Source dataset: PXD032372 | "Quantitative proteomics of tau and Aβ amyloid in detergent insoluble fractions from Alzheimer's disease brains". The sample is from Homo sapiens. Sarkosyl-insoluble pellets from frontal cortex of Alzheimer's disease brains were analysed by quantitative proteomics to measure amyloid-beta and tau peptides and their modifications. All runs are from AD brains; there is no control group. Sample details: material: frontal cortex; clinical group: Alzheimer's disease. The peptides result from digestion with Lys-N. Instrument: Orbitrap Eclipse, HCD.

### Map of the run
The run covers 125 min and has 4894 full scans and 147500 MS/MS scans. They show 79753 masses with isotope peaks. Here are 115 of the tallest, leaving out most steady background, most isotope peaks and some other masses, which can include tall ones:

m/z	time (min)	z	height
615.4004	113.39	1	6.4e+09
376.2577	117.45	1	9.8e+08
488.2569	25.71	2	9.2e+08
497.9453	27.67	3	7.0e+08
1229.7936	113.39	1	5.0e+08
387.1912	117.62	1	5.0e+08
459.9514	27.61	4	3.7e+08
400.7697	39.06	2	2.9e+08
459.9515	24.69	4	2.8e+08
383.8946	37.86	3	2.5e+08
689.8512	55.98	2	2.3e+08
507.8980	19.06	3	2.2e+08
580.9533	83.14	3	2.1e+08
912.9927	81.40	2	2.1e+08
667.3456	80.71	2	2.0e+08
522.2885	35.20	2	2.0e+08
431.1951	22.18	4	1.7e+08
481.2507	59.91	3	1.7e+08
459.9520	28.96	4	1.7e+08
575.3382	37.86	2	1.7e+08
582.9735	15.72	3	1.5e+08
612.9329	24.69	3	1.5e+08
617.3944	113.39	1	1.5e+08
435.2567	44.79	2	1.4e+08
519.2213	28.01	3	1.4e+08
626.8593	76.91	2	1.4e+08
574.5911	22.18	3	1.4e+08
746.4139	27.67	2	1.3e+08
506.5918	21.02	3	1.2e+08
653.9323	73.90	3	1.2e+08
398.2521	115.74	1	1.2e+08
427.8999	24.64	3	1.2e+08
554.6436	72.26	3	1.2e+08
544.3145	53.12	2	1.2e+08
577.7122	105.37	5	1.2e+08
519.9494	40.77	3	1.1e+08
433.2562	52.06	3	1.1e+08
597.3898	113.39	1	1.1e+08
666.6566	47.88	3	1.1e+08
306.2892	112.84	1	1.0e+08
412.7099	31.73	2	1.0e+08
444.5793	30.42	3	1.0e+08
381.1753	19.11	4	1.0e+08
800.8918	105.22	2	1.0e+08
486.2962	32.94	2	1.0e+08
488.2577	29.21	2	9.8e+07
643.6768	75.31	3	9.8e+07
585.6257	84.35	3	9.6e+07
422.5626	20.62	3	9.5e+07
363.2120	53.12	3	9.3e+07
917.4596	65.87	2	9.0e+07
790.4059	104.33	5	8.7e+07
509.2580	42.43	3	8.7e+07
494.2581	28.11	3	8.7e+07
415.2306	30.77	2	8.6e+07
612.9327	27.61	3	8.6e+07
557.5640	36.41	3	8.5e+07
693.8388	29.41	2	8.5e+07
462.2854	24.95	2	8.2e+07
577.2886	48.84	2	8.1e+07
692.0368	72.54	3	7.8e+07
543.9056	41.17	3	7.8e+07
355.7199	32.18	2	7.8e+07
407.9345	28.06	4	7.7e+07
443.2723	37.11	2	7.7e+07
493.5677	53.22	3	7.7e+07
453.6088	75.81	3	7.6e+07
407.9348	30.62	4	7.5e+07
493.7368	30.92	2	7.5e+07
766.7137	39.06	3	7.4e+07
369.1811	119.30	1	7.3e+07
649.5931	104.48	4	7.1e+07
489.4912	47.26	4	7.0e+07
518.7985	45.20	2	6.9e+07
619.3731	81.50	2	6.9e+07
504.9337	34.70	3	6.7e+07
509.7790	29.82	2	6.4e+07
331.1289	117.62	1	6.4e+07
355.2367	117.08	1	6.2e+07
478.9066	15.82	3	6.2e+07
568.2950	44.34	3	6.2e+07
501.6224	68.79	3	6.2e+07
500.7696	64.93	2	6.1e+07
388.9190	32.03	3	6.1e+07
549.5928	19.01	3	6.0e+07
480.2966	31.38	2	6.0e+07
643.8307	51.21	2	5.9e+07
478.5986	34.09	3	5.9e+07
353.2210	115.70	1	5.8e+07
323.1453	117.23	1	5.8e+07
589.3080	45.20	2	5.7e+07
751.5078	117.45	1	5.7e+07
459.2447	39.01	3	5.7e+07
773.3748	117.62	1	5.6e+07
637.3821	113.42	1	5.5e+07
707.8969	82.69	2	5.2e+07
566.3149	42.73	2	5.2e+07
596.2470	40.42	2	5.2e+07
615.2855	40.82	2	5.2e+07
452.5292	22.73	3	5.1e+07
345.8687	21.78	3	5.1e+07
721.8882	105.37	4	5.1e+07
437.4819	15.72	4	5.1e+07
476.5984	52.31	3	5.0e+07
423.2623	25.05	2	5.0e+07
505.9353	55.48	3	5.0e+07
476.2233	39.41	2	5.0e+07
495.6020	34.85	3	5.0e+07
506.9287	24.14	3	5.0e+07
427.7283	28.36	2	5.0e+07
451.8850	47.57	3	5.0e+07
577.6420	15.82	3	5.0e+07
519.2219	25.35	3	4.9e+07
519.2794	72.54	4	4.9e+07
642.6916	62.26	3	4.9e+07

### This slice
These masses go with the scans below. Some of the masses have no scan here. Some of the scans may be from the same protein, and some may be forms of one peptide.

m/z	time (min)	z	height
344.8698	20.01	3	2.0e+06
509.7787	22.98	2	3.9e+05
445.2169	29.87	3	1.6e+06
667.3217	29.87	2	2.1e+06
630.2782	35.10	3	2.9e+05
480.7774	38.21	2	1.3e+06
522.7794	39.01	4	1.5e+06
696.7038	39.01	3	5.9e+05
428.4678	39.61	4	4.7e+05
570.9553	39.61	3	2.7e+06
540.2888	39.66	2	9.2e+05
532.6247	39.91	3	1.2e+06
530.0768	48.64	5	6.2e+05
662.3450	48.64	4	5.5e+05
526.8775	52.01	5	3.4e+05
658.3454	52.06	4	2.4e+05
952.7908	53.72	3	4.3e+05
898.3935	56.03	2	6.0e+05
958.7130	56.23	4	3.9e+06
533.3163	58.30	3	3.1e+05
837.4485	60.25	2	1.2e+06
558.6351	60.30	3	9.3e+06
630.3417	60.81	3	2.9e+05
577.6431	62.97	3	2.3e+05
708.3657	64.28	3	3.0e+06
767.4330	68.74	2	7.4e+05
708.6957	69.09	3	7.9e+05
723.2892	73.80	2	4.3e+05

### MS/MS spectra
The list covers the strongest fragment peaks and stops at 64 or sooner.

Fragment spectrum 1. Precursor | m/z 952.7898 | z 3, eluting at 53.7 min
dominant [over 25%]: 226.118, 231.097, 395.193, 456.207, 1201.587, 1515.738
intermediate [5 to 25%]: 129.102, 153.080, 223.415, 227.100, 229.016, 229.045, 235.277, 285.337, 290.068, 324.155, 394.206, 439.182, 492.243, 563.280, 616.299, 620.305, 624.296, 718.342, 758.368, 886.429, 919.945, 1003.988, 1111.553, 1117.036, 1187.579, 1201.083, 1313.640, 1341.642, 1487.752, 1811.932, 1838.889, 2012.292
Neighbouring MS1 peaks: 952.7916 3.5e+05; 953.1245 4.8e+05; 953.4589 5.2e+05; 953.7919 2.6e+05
Matches:
- KEATADQGSRLESAAPPEPAPEPAPQPD	highly likely, 90%
Source protein: Proline-rich transmembrane protein 2 (PRRT2, Q7Z6L0)
Peak identities:
231.10	y2
226.12	internal PQ
1515.74	b15
1201.59	b24++ iso1
456.21	y4
395.19	internal APPE
758.37	b15++
1117.04	b22++
1201.08	b24++
394.21	internal PAPQ
1838.89	b18
1313.64	b26++
919.95	b18++
1003.99	b20++
492.24	internal PPEPA
624.30	y6
227.10	internal PE
563.28	internal PAPEPA
324.16	internal PPE
620.31	internal PEPAPQ
439.18	y4-NH3

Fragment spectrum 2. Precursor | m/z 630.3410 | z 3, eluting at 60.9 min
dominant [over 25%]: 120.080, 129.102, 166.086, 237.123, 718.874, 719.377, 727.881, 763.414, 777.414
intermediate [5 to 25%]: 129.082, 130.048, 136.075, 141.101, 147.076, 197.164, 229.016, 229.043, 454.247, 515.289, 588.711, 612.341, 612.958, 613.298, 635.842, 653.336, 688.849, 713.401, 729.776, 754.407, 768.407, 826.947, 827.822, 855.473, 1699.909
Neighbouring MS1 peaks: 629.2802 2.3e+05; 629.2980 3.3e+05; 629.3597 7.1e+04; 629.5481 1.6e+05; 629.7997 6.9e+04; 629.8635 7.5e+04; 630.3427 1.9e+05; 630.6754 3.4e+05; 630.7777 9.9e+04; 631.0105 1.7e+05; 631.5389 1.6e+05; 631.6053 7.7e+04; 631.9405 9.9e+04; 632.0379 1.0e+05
Matches:
- KVLENAEGARTTPSVVAF	highly likely, 90%
Source protein: Stress-70 protein, mitochondrial (HSPA9, P38646)
Peak identities:
777.41	b15++
120.08	imm(F)
166.09	y1
727.88	b14++
719.38	b14-H2O++ iso1
718.87	b14-H2O++
237.12	y2
826.95	b16++
768.41	b15-H2O++
635.84	b12++
653.34	y13++

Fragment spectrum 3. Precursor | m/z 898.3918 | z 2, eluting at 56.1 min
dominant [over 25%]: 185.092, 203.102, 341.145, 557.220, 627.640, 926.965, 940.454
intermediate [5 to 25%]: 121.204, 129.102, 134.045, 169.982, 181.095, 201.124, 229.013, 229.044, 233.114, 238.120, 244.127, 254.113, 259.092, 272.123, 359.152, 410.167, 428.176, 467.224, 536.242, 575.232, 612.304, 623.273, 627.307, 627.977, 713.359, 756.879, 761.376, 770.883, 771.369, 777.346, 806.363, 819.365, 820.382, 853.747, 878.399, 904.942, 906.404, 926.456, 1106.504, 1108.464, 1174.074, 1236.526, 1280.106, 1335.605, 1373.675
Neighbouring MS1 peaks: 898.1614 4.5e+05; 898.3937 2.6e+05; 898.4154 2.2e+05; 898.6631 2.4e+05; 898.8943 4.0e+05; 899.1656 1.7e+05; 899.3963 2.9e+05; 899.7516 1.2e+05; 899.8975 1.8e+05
Matches:
- [+42.0106]-AASSSEISEM[+15.9949]KGVEESP	highly likely, 90%
Source protein: Proline-rich transmembrane protein 2 (PRRT2, Q7Z6L0)
Peak identities:
203.10	y2
341.15	b4-H2O
185.09	b2
557.22	b6-H2O
272.12	b3
575.23	b6
254.11	b3-H2O
1335.61	b13
1108.46	y10
428.18	b5-H2O
359.15	b4
806.36	y15++
1236.53	b12
244.13	a3

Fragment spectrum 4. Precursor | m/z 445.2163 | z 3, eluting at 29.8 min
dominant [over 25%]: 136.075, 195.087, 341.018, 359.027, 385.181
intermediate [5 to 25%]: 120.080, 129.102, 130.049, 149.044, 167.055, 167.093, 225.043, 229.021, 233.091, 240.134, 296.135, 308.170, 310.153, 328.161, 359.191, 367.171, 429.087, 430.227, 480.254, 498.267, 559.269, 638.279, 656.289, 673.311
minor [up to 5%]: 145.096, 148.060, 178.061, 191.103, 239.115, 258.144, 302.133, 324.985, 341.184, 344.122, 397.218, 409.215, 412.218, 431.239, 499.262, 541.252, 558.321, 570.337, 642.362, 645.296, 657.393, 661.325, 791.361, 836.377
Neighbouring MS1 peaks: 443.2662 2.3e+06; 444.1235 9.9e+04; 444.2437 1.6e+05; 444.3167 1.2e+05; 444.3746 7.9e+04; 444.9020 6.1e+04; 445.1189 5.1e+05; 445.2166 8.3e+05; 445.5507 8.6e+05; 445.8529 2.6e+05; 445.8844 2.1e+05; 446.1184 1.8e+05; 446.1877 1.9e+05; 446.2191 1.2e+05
Matches:
- KETAENYLGHTA	almost certain, 99%
Source protein: Stress-70 protein, mitochondrial (HSPA9, P38646)
Peak identities:
136.08	imm(Y)
195.09	internal GH
385.18	y4
367.17	y4-H2O
430.23	b4
673.31	b6
498.27	y5
559.27	b5
656.29	b6-NH3
328.16	y3
480.25	y5-H2O
308.17	internal LGH
240.13	b2-H2O
296.14	internal GHT
310.15	y3-H2O
167.09	internal GH-CO
359.19	b3
239.12	internal HT
661.33	y6
258.14	b2
409.22	internal LGHT
341.18	b3-H2O
302.13	internal ETA
836.38	b7
412.22	b4-H2O
541.25	b5-H2O
191.10	y2

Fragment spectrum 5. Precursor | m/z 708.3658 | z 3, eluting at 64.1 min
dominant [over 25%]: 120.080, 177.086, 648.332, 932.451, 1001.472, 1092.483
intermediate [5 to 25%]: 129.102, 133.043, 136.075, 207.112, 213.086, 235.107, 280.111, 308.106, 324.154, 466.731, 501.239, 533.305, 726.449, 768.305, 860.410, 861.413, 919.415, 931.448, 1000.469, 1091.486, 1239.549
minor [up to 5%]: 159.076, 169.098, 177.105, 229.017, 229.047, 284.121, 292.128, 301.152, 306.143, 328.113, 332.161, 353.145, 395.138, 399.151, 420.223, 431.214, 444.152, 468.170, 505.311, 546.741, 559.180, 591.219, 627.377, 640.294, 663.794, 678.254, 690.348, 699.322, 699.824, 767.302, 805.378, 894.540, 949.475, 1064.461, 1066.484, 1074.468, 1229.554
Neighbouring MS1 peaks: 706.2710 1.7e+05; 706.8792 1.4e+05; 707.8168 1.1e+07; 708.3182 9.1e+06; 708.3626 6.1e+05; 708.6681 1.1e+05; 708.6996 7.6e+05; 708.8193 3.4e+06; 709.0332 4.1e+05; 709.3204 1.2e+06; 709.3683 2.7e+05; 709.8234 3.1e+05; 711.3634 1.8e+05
Matches:
- KNAVITVPAYFNDSQRQAT	highly likely, 90%
Source protein: Stress-70 protein, mitochondrial (HSPA9, P38646)
Peak identities:
120.08	imm(F)
932.45	y17-NH3++
136.08	imm(Y)
726.45	b7
919.42	y8
1066.48	y9
894.54	b9
627.38	b6
805.38	y7
690.35	y6
332.16	internal PAY
1229.55	y10
301.15	y3-H2O
699.82	y12++ iso1
699.32	y12++
Apparently also in the isolation window: KYQIDPDAC[+57.0215]FSA (2+, m/z 707.82): y2 177.09, y3 324.15, b3 420.22, b4 533.31, b5 648.33, y7 767.30, b7 860.41, b8 931.45

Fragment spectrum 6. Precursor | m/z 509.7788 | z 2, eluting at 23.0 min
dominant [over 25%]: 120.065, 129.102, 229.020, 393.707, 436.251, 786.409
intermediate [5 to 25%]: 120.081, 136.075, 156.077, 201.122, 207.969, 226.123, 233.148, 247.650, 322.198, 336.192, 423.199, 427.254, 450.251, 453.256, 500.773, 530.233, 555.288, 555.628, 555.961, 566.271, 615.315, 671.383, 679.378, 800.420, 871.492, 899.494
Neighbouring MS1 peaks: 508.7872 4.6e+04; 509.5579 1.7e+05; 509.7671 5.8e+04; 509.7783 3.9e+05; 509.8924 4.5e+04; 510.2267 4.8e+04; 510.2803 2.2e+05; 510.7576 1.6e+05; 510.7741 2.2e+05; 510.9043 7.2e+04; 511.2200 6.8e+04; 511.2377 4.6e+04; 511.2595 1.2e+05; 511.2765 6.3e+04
Matches:
- KRETGVDLT	highly likely, 90%
Source protein: Stress-70 protein, mitochondrial (HSPA9, P38646)
Peak identities:
786.41	b7
393.71	b7++
120.07	y1
671.38	b6
450.25	b8++
899.49	b8
500.77	p-H2O++
871.49	a8
233.15	y2
555.29	b5-NH3
336.19	b6++

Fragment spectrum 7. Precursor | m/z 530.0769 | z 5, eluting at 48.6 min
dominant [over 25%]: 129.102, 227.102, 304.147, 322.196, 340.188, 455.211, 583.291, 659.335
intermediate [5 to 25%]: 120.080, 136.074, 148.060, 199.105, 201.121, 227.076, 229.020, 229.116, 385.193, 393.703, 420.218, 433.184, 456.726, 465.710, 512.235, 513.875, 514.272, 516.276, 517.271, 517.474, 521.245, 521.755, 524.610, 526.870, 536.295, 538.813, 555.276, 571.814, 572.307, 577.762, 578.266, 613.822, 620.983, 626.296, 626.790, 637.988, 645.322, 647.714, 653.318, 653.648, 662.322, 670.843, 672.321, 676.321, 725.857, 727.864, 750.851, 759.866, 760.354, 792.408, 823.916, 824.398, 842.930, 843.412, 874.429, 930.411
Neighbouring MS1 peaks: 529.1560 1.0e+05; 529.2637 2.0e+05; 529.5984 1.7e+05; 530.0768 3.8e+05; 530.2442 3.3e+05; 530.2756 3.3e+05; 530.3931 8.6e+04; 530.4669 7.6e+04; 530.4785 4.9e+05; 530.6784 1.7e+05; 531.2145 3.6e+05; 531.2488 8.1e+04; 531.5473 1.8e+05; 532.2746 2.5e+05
Matches:
- KRETGVDLTKDNM[+15.9949]ALQRVREAAE	highly likely, 90%
Source protein: Stress-70 protein, mitochondrial (HSPA9, P38646)
Peak identities:
583.29	y15+++
659.34	y17+++
555.28	b5-NH3
727.86	y13-CH4SO++
571.81	y10++
759.87	y13++
620.98	y16+++
670.84	b12-NH3++
572.31	b5
517.27	p-CH4SO^5
645.32	y11++
613.82	b11-NH3++
393.70	b7++
750.85	y13-H2O++
536.30	y9++
823.92	y14++
517.47	p-CH4SO^5 iso1
385.19	b7-NH3++
874.43	y15++
148.06	y1

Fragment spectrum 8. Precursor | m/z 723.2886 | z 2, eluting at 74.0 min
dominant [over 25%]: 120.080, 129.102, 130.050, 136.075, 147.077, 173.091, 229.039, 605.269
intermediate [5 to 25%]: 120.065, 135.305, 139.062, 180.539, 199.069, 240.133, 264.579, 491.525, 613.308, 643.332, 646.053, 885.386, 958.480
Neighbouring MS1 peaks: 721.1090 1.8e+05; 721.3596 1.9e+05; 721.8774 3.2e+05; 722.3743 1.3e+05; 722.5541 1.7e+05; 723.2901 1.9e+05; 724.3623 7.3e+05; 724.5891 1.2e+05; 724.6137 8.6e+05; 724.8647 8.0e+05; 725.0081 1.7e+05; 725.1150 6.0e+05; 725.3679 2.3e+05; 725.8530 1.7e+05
Matches: no confident match

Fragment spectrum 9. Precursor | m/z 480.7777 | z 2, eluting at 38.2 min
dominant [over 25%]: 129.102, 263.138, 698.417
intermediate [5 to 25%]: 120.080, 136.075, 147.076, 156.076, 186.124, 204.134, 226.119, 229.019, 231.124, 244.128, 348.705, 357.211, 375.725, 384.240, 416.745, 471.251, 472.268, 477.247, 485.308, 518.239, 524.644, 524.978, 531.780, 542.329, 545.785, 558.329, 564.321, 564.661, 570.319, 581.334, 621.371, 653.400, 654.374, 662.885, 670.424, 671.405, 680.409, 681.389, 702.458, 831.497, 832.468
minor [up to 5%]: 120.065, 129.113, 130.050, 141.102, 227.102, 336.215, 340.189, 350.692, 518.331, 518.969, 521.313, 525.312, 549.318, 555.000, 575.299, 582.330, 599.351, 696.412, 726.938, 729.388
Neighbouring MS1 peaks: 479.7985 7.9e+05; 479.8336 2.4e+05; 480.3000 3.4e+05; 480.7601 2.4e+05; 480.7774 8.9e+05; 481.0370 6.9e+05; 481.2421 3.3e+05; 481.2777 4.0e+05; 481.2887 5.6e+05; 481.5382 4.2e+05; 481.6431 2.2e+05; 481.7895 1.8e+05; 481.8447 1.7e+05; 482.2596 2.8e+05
Matches:
- KDIKNVPF	almost certain, 99%
Source protein: Stress-70 protein, mitochondrial (HSPA9, P38646)
Peak identities:
263.14	y2
698.42	b6
681.39	b6-NH3
120.08	imm(F)
244.13	b2
357.21	b3
670.42	a6
472.27	p-NH3++
485.31	b4
226.12	b2-H2O
581.33	b5-H2O
471.25	internal DIKN
680.41	b6-H2O
582.33	b5-NH3
227.10	b2-NH3
340.19	b3-NH3
599.35	b5

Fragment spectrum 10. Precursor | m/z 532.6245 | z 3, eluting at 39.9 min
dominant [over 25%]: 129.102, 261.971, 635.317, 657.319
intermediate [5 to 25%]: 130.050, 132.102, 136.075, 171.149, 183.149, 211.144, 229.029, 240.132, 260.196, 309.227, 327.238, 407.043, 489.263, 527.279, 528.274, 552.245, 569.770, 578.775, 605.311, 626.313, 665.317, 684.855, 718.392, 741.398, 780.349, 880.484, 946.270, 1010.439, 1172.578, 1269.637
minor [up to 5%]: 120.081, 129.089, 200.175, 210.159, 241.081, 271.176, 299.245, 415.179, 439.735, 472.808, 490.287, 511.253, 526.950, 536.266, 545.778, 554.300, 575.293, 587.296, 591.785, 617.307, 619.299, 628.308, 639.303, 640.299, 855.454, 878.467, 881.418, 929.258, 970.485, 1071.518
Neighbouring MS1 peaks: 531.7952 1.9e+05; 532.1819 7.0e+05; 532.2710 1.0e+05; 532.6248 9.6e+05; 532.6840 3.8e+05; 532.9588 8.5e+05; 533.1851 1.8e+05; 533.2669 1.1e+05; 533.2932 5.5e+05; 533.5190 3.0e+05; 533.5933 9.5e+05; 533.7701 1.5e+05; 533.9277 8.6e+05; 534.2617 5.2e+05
Matches:
- KVVPTTDHIDTEKL	almost certain, 99%
Source protein: TIP41-like protein (TIPRL, O75663)
Peak identities:
635.32	y11++
327.24	b3
260.20	y2
605.31	y5
626.31	y11-H2O++
211.14	b2-NH3
684.86	y12++
1269.64	y11
1172.58	y10
718.39	y6
132.10	y1
309.23	b3-H2O
878.47	b8
526.95	p-NH3+++
490.29	y4
210.16	b2-H2O
855.45	y7
415.18	internal PTTD
587.30	y5-H2O
1071.52	y9
536.27	y9++
970.49	y8
439.74	b8++
299.25	a3
200.18	a2

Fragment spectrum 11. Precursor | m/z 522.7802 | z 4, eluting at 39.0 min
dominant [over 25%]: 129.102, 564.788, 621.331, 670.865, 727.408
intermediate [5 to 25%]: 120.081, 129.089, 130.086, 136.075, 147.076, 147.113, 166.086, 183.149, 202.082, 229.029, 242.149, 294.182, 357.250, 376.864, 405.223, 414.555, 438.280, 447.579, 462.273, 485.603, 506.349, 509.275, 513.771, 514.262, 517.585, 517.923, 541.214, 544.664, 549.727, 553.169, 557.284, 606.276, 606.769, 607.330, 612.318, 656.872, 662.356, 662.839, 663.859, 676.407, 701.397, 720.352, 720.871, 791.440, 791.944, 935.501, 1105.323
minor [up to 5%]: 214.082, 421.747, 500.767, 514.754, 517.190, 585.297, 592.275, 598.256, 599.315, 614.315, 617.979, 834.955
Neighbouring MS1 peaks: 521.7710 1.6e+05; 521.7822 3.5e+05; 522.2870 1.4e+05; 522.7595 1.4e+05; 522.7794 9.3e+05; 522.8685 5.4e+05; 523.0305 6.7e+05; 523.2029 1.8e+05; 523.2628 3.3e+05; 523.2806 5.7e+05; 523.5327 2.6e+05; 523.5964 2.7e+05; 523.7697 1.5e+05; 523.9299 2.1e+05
Matches:
- KDKGTGREQQIVIQSSGGLS	highly likely, 90%
Source protein: Stress-70 protein, mitochondrial (HSPA9, P38646)
Peak identities:
670.87	b12++
621.33	b11++
727.41	b13++
564.79	b10++
791.94	b14++ iso1
791.44	b14++
376.86	b10+++
447.58	b12+++
612.32	b11-H2O++
202.08	internal SGG
414.56	b11+++
935.50	b18++
662.36	b12-NH3++
500.77	b9++
834.96	b15++

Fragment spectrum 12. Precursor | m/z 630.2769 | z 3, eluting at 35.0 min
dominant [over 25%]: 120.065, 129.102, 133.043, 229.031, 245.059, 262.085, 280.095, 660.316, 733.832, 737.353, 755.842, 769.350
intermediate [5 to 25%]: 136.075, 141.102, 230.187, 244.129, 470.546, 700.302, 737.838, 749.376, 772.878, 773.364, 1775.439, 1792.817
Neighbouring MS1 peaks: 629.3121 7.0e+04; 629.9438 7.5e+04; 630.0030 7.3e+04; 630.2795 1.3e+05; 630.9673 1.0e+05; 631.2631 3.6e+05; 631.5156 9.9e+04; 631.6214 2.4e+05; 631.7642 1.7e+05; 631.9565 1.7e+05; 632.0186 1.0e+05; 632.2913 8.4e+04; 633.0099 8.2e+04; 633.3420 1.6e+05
Matches: no reliable match

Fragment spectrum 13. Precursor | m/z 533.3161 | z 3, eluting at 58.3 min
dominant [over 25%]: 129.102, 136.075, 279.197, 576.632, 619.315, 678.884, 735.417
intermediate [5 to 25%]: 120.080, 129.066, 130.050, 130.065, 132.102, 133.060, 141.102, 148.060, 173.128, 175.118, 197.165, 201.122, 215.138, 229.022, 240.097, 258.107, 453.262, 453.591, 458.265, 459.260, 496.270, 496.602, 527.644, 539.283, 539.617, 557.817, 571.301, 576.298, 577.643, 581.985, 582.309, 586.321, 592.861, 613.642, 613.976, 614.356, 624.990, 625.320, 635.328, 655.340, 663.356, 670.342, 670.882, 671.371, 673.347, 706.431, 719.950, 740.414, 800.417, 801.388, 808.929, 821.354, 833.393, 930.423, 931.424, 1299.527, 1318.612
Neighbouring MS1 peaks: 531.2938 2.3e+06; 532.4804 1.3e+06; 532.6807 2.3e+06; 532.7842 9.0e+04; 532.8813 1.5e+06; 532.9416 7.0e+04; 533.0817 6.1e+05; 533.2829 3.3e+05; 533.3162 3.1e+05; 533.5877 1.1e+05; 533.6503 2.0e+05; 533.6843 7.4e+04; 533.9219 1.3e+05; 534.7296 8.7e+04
Matches:
- KKNLNRSGKRGRPS	highly likely, 90%
Peak identities:
129.10	b2++
735.42	y13++
614.36	y11++
671.37	y12++
557.82	y10++
527.64	p-NH3+++
740.41	y7-NH3

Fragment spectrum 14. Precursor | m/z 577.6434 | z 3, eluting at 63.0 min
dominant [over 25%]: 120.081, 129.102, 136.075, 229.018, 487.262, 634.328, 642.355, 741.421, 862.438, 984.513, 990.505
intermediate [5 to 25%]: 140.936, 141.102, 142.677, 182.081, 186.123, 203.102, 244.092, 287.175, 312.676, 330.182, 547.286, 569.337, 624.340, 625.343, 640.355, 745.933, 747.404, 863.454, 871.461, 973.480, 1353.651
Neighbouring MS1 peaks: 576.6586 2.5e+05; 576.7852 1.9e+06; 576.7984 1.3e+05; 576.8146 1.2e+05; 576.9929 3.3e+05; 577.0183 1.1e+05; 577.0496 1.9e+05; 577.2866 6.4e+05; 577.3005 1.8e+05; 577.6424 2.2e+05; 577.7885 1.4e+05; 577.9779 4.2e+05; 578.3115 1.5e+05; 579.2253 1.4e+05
Matches:
- [+57.0215]-KVQQTVQDLFGRAPS	about even, 45%
- K[+57.0215]VQQTVQDLFGRAPS	less likely, 25%
- anything else	less likely, 30%
Source protein: Stress-70 protein, mitochondrial (HSPA9, P38646), if the peptide is right
Peak identities under the best match:
634.33	y6
487.26	y5
120.08	imm(F)
862.44	y8
990.51	y9
984.51	b8
642.36	b5
741.42	b6
244.09	internal QD
186.12	b1
312.68	b5-H2O++
973.48	y9-NH3
624.34	b5-H2O
203.10	y2

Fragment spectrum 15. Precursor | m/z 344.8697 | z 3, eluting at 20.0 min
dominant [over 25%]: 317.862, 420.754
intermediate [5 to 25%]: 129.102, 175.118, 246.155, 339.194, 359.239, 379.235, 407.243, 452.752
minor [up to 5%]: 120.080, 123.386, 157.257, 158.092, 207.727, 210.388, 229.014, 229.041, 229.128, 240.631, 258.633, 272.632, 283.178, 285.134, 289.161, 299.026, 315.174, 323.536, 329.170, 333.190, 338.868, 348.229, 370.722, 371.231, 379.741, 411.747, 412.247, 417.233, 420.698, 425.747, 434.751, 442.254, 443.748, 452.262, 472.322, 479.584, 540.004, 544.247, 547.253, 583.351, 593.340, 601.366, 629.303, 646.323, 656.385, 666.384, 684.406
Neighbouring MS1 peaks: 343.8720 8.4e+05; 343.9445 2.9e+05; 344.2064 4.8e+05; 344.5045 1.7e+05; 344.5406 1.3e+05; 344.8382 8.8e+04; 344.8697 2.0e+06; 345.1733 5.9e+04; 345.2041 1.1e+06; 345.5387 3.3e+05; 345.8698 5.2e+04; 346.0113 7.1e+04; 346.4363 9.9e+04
Matches:
- KM[+15.9949]RELLAR	almost certain, 99%
Source protein: Stress-70 protein, mitochondrial (HSPA9, P38646)
Peak identities:
420.75	y7-CH4SO++
452.75	y7++
339.19	p-NH3+++
359.24	y3
379.24	y6++
246.16	y2
175.12	y1
601.37	y5
472.32	y4
323.54	p-CH4SO+++
158.09	y1-NH3
272.63	b4-NH3++
443.75	y7-H2O++
229.13	y2-NH3
370.72	y6-NH3++
583.35	y5-H2O
544.25	b4-NH3
338.87	p-H2O+++
329.17	b5-NH3++

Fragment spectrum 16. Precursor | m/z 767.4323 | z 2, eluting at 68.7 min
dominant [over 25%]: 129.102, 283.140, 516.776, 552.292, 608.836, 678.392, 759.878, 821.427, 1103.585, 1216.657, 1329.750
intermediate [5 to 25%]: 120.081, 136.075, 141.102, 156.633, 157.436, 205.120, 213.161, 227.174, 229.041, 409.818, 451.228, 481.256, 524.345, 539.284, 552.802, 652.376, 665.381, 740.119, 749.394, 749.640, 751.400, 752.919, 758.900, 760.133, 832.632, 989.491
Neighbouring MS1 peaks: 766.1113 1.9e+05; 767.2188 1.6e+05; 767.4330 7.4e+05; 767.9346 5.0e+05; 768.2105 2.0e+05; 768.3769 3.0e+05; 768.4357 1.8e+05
Matches:
- KVPAPGQPGEAALLVS	highly likely, 90%
Source protein: Carnosine synthase 1 (CARNS1, A5YM72)
Peak identities:
552.29	b12++
1216.66	b13
1103.59	b12
516.78	b11++
608.84	b13++
283.14	internal PGQ
1329.75	b14
678.39	b7
539.28	internal PGEAAL
481.26	b10++
213.16	internal LV
665.38	b14++
451.23	internal PAPGQ
205.12	y2
227.17	internal LL

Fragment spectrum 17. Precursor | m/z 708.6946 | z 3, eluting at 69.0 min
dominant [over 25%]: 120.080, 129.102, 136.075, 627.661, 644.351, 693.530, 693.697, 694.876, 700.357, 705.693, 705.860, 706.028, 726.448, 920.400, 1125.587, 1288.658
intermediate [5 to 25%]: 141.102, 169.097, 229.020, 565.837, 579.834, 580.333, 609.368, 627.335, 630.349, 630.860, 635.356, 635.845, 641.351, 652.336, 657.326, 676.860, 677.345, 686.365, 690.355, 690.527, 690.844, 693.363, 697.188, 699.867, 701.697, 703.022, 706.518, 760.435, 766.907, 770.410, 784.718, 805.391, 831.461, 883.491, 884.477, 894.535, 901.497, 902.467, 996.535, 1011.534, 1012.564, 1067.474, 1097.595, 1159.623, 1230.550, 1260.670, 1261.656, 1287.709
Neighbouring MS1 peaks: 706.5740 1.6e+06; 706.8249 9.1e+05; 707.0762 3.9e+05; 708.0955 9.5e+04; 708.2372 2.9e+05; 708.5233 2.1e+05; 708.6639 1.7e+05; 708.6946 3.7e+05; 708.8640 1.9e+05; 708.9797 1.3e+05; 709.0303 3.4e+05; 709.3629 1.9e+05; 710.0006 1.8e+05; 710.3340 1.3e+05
Against scan 5, the neutral mass is about 0.99 Da heavier. The peaks in common include scan 5's b7, b9, y6 and y7. Moved by the same mass: that scan's y8 to 920.40, y9 to 1067.47, y10 to 1230.55.
Matches:
- KNAVITVPAYFN[+0.9840]DSQRQAT	highly likely, 90%
Source protein: Stress-70 protein, mitochondrial (HSPA9, P38646)
Peak identities:
136.08	imm(Y)
120.08	imm(F)
920.40	y8
726.45	b7
1067.47	y9
894.54	b9
690.36	y6
703.02	p-NH3+++
1230.55	y10
805.39	y7
609.37	b6-H2O

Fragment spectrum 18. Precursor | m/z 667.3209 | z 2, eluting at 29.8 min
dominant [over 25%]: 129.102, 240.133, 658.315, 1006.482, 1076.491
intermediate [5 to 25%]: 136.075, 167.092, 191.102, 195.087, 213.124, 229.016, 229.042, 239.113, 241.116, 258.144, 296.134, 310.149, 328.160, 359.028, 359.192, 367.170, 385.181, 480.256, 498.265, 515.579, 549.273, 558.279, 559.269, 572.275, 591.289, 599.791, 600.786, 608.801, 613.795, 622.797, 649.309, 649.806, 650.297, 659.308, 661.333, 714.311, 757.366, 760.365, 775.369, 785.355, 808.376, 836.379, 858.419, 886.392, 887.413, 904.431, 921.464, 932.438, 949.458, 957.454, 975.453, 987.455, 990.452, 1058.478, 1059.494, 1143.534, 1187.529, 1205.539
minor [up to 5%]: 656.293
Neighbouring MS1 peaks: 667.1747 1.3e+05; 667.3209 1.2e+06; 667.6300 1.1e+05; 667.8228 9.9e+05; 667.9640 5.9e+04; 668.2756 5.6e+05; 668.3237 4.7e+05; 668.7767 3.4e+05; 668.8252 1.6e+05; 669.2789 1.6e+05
The same neutral mass as scan 4, in a different charge state and at about the same time. Shared peaks include that scan's b3, b5, b7, y2, y3, y4, y5 and y6.
Matches:
- KETAENYLGHTA	almost certain, 99%
Source protein: Stress-70 protein, mitochondrial (HSPA9, P38646)
Peak identities:
658.32	p-H2O++
240.13	b2-H2O
1006.48	b9
1076.49	y10
385.18	y4
367.17	y4-H2O
328.16	y3
572.28	b10++
1058.48	y10-H2O
310.15	y3-H2O
195.09	internal GH
949.46	b8
1205.54	y11
1187.53	y11-H2O
886.39	y8-H2O
622.80	b11++
498.27	y5
258.14	b2
975.45	y9
775.37	y7
191.10	y2
836.38	b7
757.37	y7-H2O
167.09	internal GH-CO
136.08	imm(Y)
480.26	y5-H2O
661.33	y6
613.80	b11-H2O++
1143.53	b10
559.27	b5
239.11	internal HT
359.19	b3
921.46	a8
296.13	internal GHT
241.12	b2-NH3
808.38	a7
932.44	b8-NH3
656.29	b6-NH3

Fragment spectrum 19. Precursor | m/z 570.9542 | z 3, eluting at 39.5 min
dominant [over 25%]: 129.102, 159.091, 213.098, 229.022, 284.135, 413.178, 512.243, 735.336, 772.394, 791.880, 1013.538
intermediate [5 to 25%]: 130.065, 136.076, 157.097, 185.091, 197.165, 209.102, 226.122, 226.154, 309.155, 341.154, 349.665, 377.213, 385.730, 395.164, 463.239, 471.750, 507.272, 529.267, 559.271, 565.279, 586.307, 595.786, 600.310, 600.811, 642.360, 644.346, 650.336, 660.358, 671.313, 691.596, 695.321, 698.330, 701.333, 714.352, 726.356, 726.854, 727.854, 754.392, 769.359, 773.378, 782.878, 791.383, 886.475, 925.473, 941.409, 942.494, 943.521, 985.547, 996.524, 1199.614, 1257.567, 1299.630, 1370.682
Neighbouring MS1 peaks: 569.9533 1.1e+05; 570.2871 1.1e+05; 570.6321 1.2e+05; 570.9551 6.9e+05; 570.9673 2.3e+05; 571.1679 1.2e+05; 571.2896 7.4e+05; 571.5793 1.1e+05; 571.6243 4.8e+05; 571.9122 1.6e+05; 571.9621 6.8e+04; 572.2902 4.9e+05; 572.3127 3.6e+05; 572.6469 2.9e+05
Matches:
- KIVRASN[+0.9840]GDAWVEAHG	highly likely, 95%
Source protein: Stress-70 protein, mitochondrial (HSPA9, P38646)
Peak identities:
213.10	y2
159.09	imm(W)
512.24	y5
791.88	y15++
735.34	y14++
1013.54	b10
284.14	y3
413.18	y4
942.49	b9
698.33	y6
377.21	b7-NH3++
941.41	y9
471.75	b9++
209.10	internal AH
565.28	p-NH3+++
463.24	b9-NH3++
507.27	b10++
600.81	b11++ iso1
600.31	b11++
385.73	b7++
769.36	y7
1199.61	b11
395.16	y4-H2O
925.47	b9-NH3
349.67	y6++
782.88	y15-H2O++

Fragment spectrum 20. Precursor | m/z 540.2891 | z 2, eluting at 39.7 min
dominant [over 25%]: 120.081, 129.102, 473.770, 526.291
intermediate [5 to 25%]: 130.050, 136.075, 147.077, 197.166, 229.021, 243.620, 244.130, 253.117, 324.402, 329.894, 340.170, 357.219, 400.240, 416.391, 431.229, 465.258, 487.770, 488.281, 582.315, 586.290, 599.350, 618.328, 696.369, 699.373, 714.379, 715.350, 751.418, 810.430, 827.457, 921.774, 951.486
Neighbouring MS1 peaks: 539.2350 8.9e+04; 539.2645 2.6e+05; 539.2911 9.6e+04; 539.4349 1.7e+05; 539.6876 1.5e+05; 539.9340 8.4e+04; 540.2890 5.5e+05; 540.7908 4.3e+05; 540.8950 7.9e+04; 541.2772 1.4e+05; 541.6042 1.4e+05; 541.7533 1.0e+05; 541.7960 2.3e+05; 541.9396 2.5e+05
Matches:
- KLDNKDLFS	almost certain, 99%
Source protein: Copine-6 (CPNE6, O95741)
Peak identities:
120.08	imm(F)
827.46	b7
714.38	b6
599.35	b5
253.12	y2
696.37	b6-H2O
487.77	b8++
582.32	b5-NH3
951.49	y8
810.43	b7-NH3
357.22	b3

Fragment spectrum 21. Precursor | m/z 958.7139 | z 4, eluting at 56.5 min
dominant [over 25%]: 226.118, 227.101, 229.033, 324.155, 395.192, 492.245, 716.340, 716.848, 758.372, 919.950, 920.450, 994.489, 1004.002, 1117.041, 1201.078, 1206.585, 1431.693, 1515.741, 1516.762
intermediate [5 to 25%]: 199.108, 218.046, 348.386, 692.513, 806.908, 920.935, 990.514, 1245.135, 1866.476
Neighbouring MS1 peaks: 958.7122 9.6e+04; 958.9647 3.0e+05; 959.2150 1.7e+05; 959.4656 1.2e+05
Relative to scan 1, this peptide measures about 975.48 Da heavier. Recurring here: that scan's b15, b15++, b18++, b20++, b22++ and b24++. Moved by the same mass: scan 1's y2 to 1206.59 (y11 here), y4 to 1431.69 (y13 here).
Matches:
- KEATADQGSRLESAAPPEPAPEPAPQPDPRPDSQPTP	about even, 60%
- anything else	about even, 40%
Source protein: Proline-rich transmembrane protein 2 (PRRT2, Q7Z6L0), if the peptide is right
Peak identities:
1004.00	b20++
994.49	y9
920.45	b18++ iso1
1515.74	b15
226.12	internal PQ
1206.59	y11
1117.04	b22++
1201.08	b24++
758.37	b15++
919.95	b18++
492.25	internal PPEPA
716.34	y13++
1431.69	y13
324.16	internal PPE
395.19	internal APPE
227.10	internal PE
199.11	y2-H2O
806.91	b16++

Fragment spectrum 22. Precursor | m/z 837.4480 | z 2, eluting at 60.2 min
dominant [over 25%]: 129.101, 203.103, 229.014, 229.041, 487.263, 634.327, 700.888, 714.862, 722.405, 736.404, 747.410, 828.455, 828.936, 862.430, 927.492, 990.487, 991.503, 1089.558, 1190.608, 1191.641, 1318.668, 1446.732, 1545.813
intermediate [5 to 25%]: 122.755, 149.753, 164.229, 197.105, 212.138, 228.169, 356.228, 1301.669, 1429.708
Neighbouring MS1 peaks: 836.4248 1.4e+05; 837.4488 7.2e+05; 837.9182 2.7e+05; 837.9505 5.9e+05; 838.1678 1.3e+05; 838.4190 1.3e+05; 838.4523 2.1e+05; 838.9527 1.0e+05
Matches:
- KVQQTVQDLFGRAPS	almost certain, 99%
Source protein: Stress-70 protein, mitochondrial (HSPA9, P38646)
Peak identities:
990.49	y9
1190.61	y11
1318.67	y12
747.41	y7
1089.56	y10
862.43	y8
1446.73	y13
634.33	y6
714.86	y13-H2O++
828.94	p-NH3++
1545.81	y14
736.40	b13++
828.46	p-H2O++
700.89	b12++
927.49	b8
487.26	y5
203.10	y2
1429.71	y13-NH3
228.17	b2
1301.67	y12-NH3
356.23	b3

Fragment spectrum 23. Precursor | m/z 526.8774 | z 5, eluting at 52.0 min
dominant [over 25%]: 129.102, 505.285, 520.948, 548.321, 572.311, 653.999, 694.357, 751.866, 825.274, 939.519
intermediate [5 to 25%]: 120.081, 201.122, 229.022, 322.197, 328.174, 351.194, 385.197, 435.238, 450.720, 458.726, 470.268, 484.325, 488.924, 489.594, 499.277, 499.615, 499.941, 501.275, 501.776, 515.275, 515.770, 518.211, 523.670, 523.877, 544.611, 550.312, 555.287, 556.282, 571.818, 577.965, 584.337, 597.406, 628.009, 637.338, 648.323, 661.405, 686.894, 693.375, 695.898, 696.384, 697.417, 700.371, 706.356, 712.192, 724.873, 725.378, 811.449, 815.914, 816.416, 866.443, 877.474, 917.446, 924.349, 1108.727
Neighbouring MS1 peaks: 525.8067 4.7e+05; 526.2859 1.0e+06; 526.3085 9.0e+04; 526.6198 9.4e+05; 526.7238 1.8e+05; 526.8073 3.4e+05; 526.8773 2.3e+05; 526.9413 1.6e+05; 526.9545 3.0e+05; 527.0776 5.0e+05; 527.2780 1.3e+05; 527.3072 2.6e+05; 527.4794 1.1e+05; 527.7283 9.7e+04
Against scan 7, the neutral mass is about 16.00 Da lighter. Shared peaks include scan 7's b5 and y10++. Shifted by that mass, divided by the ion's charge: that scan's y11++ to 637.34, y13++ to 751.87, y14++ to 815.91, y15++ to 866.44, y15+++ to 577.97.
Matches:
- KRETGVDLTKDNMALQRVREAAE	highly likely, 90%
Source protein: Stress-70 protein, mitochondrial (HSPA9, P38646)
Peak identities:
654.00	y17+++
694.36	y12++
751.87	y13++
572.31	b5
816.42	y14++ iso1
866.44	y15++
571.82	y10++
637.34	y11++
577.97	y15+++
555.29	b5-NH3
815.91	y14++
385.20	b7-NH3++
Apparently also in the isolation window: KNRETASELLM[+15.9949]RL (3+, m/z 526.29): y3 435.24, y4 548.32, y5 661.41, b6 700.37, y7 877.47

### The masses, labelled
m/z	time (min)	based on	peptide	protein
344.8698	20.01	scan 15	KM[+15.9949]RELLAR	HSPA9
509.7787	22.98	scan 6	KRETGVDLT	HSPA9
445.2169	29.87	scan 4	KETAENYLGHTA	HSPA9
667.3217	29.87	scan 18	KETAENYLGHTA	HSPA9
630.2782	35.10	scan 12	unlabelled	-
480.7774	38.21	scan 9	KDIKNVPF	HSPA9
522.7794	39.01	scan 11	KDKGTGREQQIVIQSSGGLS	HSPA9
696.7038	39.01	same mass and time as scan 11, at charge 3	KDKGTGREQQIVIQSSGGLS	HSPA9
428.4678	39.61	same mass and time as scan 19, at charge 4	KIVRASN[+0.9840]GDAWVEAHG	HSPA9
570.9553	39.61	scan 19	KIVRASN[+0.9840]GDAWVEAHG	HSPA9
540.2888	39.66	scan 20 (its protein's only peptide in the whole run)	KLDNKDLFS	CPNE6 (rests on one peptide)
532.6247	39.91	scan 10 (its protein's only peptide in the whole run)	KVVPTTDHIDTEKL	TIPRL (rests on one peptide)
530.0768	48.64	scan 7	KRETGVDLTKDNM[+15.9949]ALQRVREAAE	HSPA9
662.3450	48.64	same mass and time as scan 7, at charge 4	KRETGVDLTKDNM[+15.9949]ALQRVREAAE	HSPA9
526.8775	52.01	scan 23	KRETGVDLTKDNMALQRVREAAE	HSPA9
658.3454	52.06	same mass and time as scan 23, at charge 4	KRETGVDLTKDNMALQRVREAAE	HSPA9
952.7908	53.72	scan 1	KEATADQGSRLESAAPPEPAPEPAPQPD	PRRT2
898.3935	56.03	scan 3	[+42.0106]-AASSSEISEM[+15.9949]KGVEESP	PRRT2
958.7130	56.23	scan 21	KEATADQGSRLESAAPPEPAPEPAPQPDPRPDSQPTP (uncertain)	PRRT2, if the peptide is right
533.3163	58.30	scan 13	KKNLNRSGKRGRPS	-
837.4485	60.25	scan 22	KVQQTVQDLFGRAPS	HSPA9
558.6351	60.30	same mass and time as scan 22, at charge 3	KVQQTVQDLFGRAPS	HSPA9
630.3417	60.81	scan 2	KVLENAEGARTTPSVVAF	HSPA9
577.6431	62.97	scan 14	[+57.0215]-KVQQTVQDLFGRAPS (only a guess)	HSPA9, if the peptide is right
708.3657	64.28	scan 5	KNAVITVPAYFNDSQRQAT	HSPA9
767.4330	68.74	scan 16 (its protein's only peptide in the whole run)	KVPAPGQPGEAALLVS	CARNS1 (rests on one peptide)
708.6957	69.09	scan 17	KNAVITVPAYFN[+0.9840]DSQRQAT	HSPA9
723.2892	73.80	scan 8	unlabelled	-

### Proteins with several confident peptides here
- Scans 1 and 3: 2 peptides of Proline-rich transmembrane protein 2 (PRRT2, Q7Z6L0). These scans cover residues 2-18 and 116-143 of its 340 residues. Scan 21 may belong here too.
- Scans 2, 4, 5, 6, 7, 9, 11, 15, 17, 18, 19, 22 and 23: 10 peptides of Stress-70 protein, mitochondrial (HSPA9, P38646). These scans cover residues 76-93, 135-158, 175-205, 291-313, 394-408, 535-554 and 617-624 of its 679 residues. Scan 14 may belong here too.